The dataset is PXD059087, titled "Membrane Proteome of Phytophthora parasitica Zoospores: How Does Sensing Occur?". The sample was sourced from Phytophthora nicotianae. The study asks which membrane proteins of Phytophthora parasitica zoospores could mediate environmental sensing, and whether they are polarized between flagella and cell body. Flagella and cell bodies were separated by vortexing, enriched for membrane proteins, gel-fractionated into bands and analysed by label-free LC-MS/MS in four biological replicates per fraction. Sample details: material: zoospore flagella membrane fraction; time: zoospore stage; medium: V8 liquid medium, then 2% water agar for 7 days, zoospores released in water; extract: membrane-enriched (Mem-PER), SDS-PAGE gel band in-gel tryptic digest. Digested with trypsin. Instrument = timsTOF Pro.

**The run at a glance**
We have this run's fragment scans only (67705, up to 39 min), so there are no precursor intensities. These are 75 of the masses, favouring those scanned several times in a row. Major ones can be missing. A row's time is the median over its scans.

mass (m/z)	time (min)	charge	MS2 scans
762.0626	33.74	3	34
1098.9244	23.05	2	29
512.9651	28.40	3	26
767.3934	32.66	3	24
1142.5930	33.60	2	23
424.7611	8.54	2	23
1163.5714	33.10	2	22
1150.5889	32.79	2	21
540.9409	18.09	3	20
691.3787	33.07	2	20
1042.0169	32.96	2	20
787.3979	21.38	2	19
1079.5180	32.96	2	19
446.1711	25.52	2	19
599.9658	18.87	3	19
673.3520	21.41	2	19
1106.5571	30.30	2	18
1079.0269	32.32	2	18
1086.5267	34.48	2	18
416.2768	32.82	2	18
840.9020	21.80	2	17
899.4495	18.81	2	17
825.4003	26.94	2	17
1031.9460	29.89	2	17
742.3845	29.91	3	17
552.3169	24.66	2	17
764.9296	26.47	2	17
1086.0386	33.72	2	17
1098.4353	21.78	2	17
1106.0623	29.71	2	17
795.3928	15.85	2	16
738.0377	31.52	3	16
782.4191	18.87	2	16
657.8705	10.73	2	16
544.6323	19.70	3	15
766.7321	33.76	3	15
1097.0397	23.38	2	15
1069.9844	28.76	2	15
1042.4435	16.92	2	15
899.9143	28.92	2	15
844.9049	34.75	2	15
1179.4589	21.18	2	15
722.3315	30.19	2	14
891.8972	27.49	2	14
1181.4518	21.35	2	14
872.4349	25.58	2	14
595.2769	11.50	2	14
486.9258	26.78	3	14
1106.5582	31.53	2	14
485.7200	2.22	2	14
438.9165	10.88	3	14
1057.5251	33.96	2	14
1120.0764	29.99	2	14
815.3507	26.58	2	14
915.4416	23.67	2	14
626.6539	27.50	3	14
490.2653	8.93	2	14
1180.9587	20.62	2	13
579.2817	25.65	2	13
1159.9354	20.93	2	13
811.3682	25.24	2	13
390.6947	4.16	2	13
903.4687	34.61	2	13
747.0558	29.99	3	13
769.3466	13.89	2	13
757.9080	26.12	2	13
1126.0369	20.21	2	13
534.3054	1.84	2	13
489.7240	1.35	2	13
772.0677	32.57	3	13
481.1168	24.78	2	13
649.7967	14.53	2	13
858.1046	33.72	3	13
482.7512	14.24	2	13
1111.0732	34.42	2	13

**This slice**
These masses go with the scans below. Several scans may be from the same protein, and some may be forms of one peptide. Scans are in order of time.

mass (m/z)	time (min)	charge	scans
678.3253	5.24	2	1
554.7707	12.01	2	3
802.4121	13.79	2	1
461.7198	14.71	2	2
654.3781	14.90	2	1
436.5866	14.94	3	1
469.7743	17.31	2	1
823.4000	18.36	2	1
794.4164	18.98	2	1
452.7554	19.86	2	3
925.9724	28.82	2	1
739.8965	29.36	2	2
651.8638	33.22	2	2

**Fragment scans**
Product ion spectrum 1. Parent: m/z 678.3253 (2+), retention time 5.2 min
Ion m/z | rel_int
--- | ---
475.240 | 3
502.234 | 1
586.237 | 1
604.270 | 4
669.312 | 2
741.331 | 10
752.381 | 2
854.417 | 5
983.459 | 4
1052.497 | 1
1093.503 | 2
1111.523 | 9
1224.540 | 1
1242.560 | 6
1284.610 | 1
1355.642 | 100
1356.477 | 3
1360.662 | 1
Interpreted peaks:
m/z 502.234: b4
m/z 604.270: y5
m/z 741.331: y6
m/z 752.381: b6
m/z 854.417: y7
m/z 983.459: y8
m/z 1052.497: b9
m/z 1093.503: y9-18
m/z 1111.523: y9
m/z 1224.540: y10-18
m/z 1242.560: y10
m/z 1355.642: parent
Match: LMQELHEGNER (firm)

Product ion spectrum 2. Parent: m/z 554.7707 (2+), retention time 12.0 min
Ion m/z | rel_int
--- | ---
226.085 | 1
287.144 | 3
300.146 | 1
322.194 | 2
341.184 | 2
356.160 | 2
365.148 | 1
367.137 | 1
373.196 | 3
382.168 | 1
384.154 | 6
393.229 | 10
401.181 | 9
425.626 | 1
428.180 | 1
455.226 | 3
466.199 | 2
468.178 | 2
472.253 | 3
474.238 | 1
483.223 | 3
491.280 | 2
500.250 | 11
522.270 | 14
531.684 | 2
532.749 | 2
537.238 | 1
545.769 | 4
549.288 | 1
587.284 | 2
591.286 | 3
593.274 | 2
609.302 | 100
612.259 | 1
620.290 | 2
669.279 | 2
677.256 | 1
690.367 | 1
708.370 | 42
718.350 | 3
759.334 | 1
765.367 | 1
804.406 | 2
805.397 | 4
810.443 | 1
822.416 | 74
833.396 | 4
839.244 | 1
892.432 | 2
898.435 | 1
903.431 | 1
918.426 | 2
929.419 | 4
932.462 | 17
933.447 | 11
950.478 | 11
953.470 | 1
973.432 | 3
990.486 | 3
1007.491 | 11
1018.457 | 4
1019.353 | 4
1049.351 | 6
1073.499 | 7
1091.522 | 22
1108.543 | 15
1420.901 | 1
Interpreted peaks:
m/z 322.194: y2
m/z 384.154: b4-17
m/z 393.229: y3
m/z 401.181: b4
m/z 472.253: a5
m/z 483.223: b5-17
m/z 500.250: b5
m/z 522.270: y4
m/z 545.769: parent-18(2+)
m/z 587.284: b6
m/z 591.286: y5-18
m/z 609.302: y5
m/z 690.367: y6-18
m/z 708.370: y6
m/z 804.406: y7-18
m/z 805.397: y7-17
m/z 822.416: y7
m/z 932.462: y8-18
m/z 933.447: y8-17
m/z 950.478: y8
m/z 990.486: y9-17
m/z 1007.491: y9
m/z 1108.543: parent
Match: TGQNVSEAFR (firm)

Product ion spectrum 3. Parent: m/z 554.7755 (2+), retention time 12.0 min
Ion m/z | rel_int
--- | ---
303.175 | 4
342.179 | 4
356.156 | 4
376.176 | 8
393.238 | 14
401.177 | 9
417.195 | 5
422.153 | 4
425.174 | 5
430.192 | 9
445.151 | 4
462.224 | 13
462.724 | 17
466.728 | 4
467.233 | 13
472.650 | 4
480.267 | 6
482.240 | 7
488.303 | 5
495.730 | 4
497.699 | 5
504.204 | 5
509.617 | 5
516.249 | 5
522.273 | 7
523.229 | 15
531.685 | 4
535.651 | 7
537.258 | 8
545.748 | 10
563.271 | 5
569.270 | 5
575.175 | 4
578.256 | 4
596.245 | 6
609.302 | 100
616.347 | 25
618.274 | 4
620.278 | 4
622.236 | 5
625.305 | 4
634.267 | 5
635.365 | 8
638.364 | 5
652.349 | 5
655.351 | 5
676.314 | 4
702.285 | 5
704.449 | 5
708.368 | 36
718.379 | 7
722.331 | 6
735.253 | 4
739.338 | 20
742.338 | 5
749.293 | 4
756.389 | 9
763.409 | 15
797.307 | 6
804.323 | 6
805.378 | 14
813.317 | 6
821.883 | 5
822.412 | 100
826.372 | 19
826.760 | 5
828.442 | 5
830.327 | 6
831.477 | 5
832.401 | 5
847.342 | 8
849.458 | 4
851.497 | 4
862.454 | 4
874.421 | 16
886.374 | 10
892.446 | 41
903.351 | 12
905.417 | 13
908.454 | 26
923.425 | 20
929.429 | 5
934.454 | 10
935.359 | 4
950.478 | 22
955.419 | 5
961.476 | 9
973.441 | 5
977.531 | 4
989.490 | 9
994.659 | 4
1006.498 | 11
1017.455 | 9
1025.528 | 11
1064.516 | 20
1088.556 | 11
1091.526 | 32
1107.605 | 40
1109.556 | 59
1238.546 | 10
Same precursor as scan 2 and at about the same time. The peaks in common include scan 2's b4, y4, y5, y6, y7 and y8.
Interpreted peaks:
m/z 342.179: internal QNV
m/z 401.177: b4
m/z 430.192: internal NVSE
m/z 466.728: y8-18(2+)
m/z 467.233: y8-17(2+)
m/z 482.240: b5-18
m/z 495.730: y9-17(2+)
m/z 522.273: y4
m/z 569.270: b6-18
m/z 609.302: y5
m/z 708.368: y6
m/z 805.378: y7-17
m/z 822.412: y7
m/z 950.478: y8
m/z 989.490: y9-18
Match: TGQNVSEAFR (firm)

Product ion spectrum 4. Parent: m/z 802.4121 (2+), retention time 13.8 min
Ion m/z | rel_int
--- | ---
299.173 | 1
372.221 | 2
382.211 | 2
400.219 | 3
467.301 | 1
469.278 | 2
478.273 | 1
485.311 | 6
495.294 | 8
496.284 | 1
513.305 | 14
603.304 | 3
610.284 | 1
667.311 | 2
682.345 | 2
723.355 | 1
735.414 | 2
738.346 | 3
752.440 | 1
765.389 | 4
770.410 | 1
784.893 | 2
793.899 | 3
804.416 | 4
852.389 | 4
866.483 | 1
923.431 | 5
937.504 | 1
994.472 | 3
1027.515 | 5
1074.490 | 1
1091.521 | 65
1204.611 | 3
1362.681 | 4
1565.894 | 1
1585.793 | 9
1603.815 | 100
Interpreted peaks:
m/z 299.173: b3
m/z 382.211: b4-18
m/z 400.219: b4
m/z 485.311: a5
m/z 495.294: b5-18
m/z 496.284: b5-17
m/z 513.305: b5
m/z 610.284: y6
m/z 667.311: y7
m/z 735.414: b8-17
m/z 738.346: y8
m/z 752.440: b8
m/z 770.410: parent-64(2+)
m/z 793.899: parent-17(2+)
m/z 852.389: y9
m/z 866.483: b9
m/z 923.431: y10
m/z 937.504: b10
m/z 994.472: y11
m/z 1074.490: y12-17
m/z 1091.521: y12
m/z 1204.611: y13
m/z 1362.681: y15
m/z 1603.815: parent
Match: LQGTIPAANAGAAM[Oxidation]SSK (firm)

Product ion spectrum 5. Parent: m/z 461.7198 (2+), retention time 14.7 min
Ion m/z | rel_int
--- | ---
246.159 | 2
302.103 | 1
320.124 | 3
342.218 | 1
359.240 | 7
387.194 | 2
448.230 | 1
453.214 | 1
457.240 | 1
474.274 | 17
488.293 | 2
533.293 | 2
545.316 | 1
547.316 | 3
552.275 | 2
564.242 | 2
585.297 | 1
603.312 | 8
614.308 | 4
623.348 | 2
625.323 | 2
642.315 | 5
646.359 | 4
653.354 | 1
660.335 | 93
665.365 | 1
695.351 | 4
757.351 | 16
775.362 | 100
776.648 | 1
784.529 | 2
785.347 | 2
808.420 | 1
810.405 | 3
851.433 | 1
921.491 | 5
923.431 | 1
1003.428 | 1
Interpreted peaks:
m/z 246.159: y2
m/z 320.124: b3
m/z 342.218: y3-17
m/z 359.240: y3
m/z 453.214: parent-17(2+)
m/z 457.240: y4-17
m/z 474.274: y4
m/z 585.297: y5-18
m/z 603.312: y5
m/z 642.315: y6-18
m/z 660.335: y6
m/z 757.351: y7-18
m/z 775.362: y7
Match: FDGEDLAR (firm)

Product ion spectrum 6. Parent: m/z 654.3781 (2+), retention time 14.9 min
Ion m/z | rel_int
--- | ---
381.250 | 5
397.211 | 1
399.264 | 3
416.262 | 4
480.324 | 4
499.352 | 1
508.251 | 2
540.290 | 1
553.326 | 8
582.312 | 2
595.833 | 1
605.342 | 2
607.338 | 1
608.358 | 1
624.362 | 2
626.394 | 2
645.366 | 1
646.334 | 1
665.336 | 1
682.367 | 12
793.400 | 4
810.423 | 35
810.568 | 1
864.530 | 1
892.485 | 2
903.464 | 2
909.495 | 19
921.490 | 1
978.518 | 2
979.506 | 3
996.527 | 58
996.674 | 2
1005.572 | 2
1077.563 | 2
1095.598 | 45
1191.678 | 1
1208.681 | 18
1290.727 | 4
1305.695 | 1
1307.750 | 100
Interpreted peaks:
m/z 381.250: b4-18
m/z 397.211: y6-17(2+)
m/z 399.264: b4
m/z 416.262: y3
m/z 480.324: b5-18
m/z 508.251: internal QEHI
m/z 553.326: y4
m/z 595.833: y10-18(2+)
m/z 626.394: b6
m/z 645.366: parent-18(2+)
m/z 665.336: y5-17
m/z 682.367: y5
m/z 793.400: y6-17
m/z 810.423: y6
m/z 892.485: b8
m/z 909.495: y7
m/z 978.518: y8-18
m/z 979.506: y8-17
m/z 996.527: y8
m/z 1005.572: b9
m/z 1077.563: y9-18
m/z 1095.598: y9
m/z 1191.678: y10-17
m/z 1208.681: y10
m/z 1307.750: parent
Match: VLVSVQEHIQR (firm)

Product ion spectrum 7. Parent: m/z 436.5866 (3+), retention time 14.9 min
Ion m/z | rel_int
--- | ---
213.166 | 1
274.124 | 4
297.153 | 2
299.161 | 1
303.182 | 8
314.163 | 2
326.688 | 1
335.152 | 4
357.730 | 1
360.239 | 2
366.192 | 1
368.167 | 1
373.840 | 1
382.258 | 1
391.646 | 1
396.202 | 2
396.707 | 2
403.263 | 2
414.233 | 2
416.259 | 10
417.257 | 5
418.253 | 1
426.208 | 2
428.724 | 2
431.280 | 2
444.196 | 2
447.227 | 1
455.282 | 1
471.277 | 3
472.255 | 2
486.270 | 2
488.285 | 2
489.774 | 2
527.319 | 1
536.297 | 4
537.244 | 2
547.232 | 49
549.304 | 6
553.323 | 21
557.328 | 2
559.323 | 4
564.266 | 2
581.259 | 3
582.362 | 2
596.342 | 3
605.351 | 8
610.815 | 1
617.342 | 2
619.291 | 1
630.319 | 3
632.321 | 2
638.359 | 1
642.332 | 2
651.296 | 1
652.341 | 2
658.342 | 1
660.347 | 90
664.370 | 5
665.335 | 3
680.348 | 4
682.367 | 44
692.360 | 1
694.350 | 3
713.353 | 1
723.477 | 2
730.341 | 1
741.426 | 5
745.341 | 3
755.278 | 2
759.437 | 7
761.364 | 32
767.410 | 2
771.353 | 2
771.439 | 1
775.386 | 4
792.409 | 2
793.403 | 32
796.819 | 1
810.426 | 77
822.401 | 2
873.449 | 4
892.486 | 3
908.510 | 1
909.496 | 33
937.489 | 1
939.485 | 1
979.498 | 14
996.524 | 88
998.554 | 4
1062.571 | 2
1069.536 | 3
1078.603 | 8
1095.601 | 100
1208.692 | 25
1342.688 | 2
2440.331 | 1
The same neutral mass as scan 6, in a different charge state and at about the same time. Recurring here: scan 6's y3, y4, y5, y6, y7, y8, y9 and y10.
Interpreted peaks:
m/z 303.182: y2
m/z 396.707: y6-18(2+)
m/z 416.259: y3
m/z 536.297: y4-17
m/z 553.323: y4
m/z 596.342: y10-17(2+)
m/z 665.335: y5-17
m/z 682.367: y5
m/z 792.409: y6-18
m/z 793.403: y6-17
m/z 810.426: y6
m/z 892.486: b8
m/z 909.496: y7
m/z 979.498: y8-17
m/z 996.524: y8
m/z 1095.601: y9
m/z 1208.692: y10
Match: VLVSVQEHIQR (firm)

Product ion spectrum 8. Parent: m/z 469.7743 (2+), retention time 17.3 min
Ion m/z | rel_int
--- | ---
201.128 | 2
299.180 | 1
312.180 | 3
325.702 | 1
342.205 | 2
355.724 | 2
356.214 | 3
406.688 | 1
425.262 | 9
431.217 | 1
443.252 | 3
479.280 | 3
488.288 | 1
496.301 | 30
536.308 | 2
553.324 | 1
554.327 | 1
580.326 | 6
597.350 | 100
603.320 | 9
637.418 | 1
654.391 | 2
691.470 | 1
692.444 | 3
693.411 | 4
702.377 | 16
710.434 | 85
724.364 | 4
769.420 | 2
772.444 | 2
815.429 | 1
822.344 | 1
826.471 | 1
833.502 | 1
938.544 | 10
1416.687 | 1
Interpreted peaks:
m/z 299.180: y5(2+)
m/z 312.180: y2
m/z 342.205: b3
m/z 355.724: y6(2+)
m/z 425.262: y3
m/z 443.252: b4
m/z 479.280: y4-17
m/z 496.301: y4
m/z 580.326: y5-17
m/z 597.350: y5
m/z 693.411: y6-17
m/z 710.434: y6
m/z 938.544: parent
Match: DIITAIHR (firm)

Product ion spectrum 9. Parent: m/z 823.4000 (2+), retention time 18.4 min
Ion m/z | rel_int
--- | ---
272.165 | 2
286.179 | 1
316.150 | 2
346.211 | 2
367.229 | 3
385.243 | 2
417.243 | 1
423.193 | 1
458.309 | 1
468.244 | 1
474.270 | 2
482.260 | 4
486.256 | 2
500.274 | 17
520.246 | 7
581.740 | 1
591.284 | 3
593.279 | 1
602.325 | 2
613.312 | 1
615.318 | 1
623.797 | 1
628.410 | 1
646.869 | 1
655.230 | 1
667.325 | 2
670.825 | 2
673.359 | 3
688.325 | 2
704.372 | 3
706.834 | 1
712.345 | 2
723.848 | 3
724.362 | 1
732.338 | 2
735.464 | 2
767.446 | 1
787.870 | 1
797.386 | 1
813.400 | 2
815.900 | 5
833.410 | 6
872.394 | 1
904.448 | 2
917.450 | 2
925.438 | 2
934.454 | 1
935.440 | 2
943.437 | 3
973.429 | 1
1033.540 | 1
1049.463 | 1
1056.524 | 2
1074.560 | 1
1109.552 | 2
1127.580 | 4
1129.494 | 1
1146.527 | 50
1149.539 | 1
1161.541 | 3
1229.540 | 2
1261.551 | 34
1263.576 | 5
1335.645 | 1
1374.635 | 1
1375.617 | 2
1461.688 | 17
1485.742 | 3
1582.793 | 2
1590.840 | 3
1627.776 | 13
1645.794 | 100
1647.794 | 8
Interpreted peaks:
m/z 272.165: b3
m/z 316.150: internal SID
m/z 346.211: y3
m/z 367.229: b4-18
m/z 385.243: b4
m/z 417.243: y4
m/z 474.270: y5
m/z 482.260: b5-18
m/z 500.274: b5
m/z 602.325: y6
m/z 673.359: y7
m/z 712.345: b7
m/z 787.870: y15(2+)
m/z 813.400: b8
m/z 833.410: y8
m/z 934.454: y9
m/z 973.429: b9
m/z 1049.463: y10
m/z 1129.494: y11-17
m/z 1146.527: y11
m/z 1229.540: b12
m/z 1261.551: y12
m/z 1374.635: y13
m/z 1461.688: y14
m/z 1645.794: parent
Match: ALSIDPDTC[Carbamidomethyl]AQGAAQK (firm)

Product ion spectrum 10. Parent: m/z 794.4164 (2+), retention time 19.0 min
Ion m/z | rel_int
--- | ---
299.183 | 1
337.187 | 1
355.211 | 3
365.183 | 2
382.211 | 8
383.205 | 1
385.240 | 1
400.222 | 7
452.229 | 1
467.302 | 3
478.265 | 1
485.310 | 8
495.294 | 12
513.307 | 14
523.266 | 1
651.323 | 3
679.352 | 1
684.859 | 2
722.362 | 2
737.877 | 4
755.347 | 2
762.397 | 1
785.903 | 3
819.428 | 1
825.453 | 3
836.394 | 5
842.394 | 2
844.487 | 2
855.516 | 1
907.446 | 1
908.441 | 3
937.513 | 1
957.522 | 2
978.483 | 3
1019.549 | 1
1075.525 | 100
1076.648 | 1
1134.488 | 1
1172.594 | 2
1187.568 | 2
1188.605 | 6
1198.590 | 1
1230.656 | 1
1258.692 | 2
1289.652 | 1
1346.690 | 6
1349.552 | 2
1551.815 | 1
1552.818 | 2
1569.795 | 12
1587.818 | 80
Relative to scan 4, this peptide measures about 15.99 Da lighter. Recurring here: scan 4's b4, b5 and b10. Shifted by that mass: scan 4's y7 to 651.323, y8 to 722.362, y9 to 836.394, y10 to 907.446, y11 to 978.483.
Interpreted peaks:
m/z 382.211: b4-18
m/z 400.222: b4
m/z 452.229: y4
m/z 485.310: a5
m/z 495.294: b5-18
m/z 513.307: b5
m/z 523.266: y5
m/z 651.323: y7
m/z 722.362: y8
m/z 737.877: y16(2+)
m/z 785.903: parent-17(2+)
m/z 836.394: y9
m/z 907.446: y10
m/z 937.513: b10
m/z 978.483: y11
m/z 1075.525: y12
m/z 1188.605: y13
m/z 1289.652: y14
m/z 1346.690: y15
m/z 1587.818: parent
Match: LQGTIPAANAGAAMSSK (firm)

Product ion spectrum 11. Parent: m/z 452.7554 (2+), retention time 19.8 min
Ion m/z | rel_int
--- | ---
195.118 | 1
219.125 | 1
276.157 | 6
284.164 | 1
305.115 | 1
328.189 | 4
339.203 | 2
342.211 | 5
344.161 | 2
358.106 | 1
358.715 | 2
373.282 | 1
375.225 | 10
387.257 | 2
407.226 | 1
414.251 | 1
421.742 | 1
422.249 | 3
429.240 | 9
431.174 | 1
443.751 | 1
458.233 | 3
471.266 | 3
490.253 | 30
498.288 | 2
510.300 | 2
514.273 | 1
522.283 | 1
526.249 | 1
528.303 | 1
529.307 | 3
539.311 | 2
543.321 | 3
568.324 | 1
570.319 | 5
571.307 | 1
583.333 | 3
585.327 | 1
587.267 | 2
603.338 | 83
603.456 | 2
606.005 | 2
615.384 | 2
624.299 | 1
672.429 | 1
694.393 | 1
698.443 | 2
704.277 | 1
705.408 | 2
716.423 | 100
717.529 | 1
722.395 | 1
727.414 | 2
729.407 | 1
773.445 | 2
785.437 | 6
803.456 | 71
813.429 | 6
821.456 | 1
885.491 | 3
Interpreted peaks:
m/z 276.157: y2
m/z 284.164: b3-18
m/z 328.189: internal LDV
m/z 358.715: y6(2+)
m/z 375.225: y3
m/z 429.240: internal SLLD
m/z 443.751: parent-18(2+)
m/z 490.253: y4
m/z 585.327: y5-18
m/z 603.338: y5
m/z 716.423: y6
m/z 785.437: y7-18
m/z 803.456: y7
Match: TSLLDVEK (firm)

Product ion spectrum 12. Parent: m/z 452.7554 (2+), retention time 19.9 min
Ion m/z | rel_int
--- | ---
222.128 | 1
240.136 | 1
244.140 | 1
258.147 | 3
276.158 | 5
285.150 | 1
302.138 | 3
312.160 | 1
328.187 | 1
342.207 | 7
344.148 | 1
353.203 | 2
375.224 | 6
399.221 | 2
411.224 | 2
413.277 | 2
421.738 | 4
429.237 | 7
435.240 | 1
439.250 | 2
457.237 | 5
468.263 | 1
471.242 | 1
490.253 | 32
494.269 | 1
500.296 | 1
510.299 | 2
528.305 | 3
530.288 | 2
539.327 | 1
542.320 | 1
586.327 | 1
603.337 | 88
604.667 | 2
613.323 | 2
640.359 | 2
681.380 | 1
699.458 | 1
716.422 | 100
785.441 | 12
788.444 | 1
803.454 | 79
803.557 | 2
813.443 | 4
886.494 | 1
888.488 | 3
The same precursor as scan 11 and at about the same time. Shared peaks include that scan's y2, y3, y4, y5, y6 and y7.
Interpreted peaks:
m/z 258.147: y2-18
m/z 276.158: y2
m/z 328.187: internal LDV
m/z 344.148: internal DVE
m/z 375.224: y3
m/z 429.237: internal SLLD
m/z 490.253: y4
m/z 530.288: b5
m/z 603.337: y5
m/z 716.422: y6
m/z 785.441: y7-18
m/z 803.454: y7
Match: TSLLDVEK (firm)

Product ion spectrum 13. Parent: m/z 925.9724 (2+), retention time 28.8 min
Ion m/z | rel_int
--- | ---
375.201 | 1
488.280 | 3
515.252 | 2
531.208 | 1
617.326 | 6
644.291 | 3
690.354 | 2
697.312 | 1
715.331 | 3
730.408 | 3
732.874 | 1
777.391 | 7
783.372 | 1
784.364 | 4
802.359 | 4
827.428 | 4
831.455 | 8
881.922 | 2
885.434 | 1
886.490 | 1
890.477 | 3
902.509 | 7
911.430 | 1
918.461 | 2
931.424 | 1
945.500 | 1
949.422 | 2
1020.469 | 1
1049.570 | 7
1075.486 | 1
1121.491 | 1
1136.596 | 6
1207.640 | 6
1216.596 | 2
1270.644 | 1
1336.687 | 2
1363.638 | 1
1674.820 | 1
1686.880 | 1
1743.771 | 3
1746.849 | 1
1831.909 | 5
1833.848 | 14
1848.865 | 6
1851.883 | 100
Interpreted peaks:
m/z 375.201: y3
m/z 488.280: y4
m/z 515.252: b5
m/z 617.326: y5
m/z 644.291: b6
m/z 697.312: b7-18
m/z 715.331: b7
m/z 730.408: y6
m/z 732.874: y13(2+)
m/z 802.359: b8
m/z 831.455: y7
m/z 902.509: y8
m/z 931.424: b9-18
m/z 949.422: b9
m/z 1020.469: b10
m/z 1049.570: y9
m/z 1121.491: b11
m/z 1136.596: y10
m/z 1207.640: y11
m/z 1216.596: b12-18
m/z 1336.687: y12
m/z 1363.638: b13
Match: LADSQEASFATIELNNK (good)

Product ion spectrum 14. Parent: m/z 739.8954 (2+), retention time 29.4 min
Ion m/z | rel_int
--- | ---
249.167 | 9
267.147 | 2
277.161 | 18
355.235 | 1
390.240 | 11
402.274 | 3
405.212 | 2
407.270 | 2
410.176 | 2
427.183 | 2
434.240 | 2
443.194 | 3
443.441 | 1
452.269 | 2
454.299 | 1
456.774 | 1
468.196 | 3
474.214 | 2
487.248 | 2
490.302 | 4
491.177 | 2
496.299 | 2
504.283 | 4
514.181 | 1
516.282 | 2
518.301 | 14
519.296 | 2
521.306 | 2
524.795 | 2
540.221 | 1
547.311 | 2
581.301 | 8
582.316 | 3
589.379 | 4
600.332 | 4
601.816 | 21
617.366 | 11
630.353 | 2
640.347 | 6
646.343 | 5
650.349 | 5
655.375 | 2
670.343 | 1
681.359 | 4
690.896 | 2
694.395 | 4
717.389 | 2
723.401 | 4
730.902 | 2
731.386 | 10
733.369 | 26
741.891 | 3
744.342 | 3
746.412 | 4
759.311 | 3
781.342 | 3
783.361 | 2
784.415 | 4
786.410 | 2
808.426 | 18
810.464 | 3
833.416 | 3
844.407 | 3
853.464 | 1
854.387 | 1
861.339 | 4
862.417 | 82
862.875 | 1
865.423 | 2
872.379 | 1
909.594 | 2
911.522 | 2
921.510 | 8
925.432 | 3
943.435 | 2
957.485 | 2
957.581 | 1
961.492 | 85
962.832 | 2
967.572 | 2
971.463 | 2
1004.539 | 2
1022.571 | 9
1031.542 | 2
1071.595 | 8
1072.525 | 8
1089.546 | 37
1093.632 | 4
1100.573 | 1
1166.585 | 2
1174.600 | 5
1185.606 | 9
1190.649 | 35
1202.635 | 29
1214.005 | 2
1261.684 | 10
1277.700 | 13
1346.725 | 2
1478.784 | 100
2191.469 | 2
Interpreted peaks:
m/z 355.235: internal LLQ
m/z 390.240: b3
m/z 402.274: y4
m/z 490.302: a4
m/z 518.301: b4
m/z 600.332: b5-17
m/z 601.816: y11(2+)
m/z 617.366: b5
m/z 646.343: y6
m/z 731.386: parent-17(2+)
m/z 733.369: y7
m/z 746.412: b6
m/z 844.407: y8-18
m/z 862.417: y8
m/z 961.492: y9
m/z 1072.525: y10-17
m/z 1089.546: y10
m/z 1185.606: y11-17
m/z 1202.635: y11
m/z 1478.784: parent
Match: YLLQVESEDALAK (firm)

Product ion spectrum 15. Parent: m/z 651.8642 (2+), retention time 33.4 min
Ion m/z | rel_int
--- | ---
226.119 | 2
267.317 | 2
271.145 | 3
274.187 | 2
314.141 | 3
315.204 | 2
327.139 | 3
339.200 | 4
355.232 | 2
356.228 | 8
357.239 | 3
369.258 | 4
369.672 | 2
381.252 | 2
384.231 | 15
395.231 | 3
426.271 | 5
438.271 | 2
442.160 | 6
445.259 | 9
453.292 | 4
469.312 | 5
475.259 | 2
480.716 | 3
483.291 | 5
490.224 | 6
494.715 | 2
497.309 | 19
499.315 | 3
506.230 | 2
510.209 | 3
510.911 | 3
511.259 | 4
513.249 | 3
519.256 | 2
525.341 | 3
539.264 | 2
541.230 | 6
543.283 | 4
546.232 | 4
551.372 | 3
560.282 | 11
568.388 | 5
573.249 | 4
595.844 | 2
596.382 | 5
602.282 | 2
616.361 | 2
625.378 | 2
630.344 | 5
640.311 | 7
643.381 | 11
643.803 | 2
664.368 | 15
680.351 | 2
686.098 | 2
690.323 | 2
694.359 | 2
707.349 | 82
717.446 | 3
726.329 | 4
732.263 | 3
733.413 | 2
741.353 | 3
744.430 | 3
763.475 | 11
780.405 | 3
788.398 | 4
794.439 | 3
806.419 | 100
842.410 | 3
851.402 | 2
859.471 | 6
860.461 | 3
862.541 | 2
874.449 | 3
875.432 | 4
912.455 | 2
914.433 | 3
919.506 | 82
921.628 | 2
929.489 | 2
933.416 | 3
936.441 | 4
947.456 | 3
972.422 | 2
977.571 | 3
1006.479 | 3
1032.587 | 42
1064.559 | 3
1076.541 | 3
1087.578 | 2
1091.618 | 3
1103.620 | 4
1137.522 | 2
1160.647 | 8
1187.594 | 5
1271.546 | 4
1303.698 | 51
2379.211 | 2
Interpreted peaks:
m/z 271.145: b4
m/z 356.228: a5
m/z 384.231: b5
m/z 445.259: y4
m/z 469.312: a6
m/z 475.259: internal LVFD
m/z 497.309: b6
m/z 560.282: y5
m/z 568.388: a7
m/z 596.382: b7
m/z 690.323: y6-17
m/z 707.349: y6
m/z 788.398: y7-18
m/z 806.419: y7
m/z 919.506: y8
m/z 1032.587: y9
m/z 1103.620: y10
m/z 1160.647: y11
Match: AAGALLVFDVGNR (firm)

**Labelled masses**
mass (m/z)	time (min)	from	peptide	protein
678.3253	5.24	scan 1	LMQELHEGNER	RIB43A with coiled-coils protein 2 (W2IHT1)
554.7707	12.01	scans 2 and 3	TGQNVSEAFR	Ras-related protein Rab-11B (W2IAA8)
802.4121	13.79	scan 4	LQGTIPAANAGAAM[Oxidation]SSK	Isocitrate lyase (W2I917)
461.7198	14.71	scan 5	FDGEDLAR	RIB43A with coiled-coils protein 2 (W2IHT1)
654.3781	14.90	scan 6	VLVSVQEHIQR	Isocitrate lyase (W2I917)
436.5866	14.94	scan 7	VLVSVQEHIQR	Isocitrate lyase (W2I917)
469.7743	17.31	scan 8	DIITAIHR	Ras-related protein Rab-11B (W2IAA8)
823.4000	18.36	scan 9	ALSIDPDTC[Carbamidomethyl]AQGAAQK	RIB43A with coiled-coils protein 2 (W2IHT1)
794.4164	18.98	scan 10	LQGTIPAANAGAAMSSK	Isocitrate lyase (W2I917)
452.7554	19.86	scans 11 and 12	TSLLDVEK	Ras-related protein Rab-11B (W2IAA8)
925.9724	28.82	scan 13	LADSQEASFATIELNNK	Ras-related protein Rab-11B (W2IAA8)
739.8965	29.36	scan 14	YLLQVESEDALAK	RIB43A with coiled-coils protein 2 (W2IHT1)
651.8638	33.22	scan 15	AAGALLVFDVGNR	Ras-related protein Rab-11B (W2IAA8)

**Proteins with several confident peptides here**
- Scans 1, 5, 9 and 14: 4 peptides of RIB43A with coiled-coils protein 2 (AM587_10012630, W2IHT1). These scans cover residues 80-92, 122-145 and 191-201 of its 376 residues.
- Scans 2, 3, 8, 11, 12, 13 and 15: 5 peptides of Ras-related protein Rab-11B (AM587_10007510, W2IAA8). These scans cover residues 187-207, 261-278 and 281-297 of its 310 residues.
- Scans 4, 6, 7 and 10: 2 peptides of Isocitrate lyase (L916_16436, W2I917). These scans cover residues 58-74 and 229-239 of its 537 residues.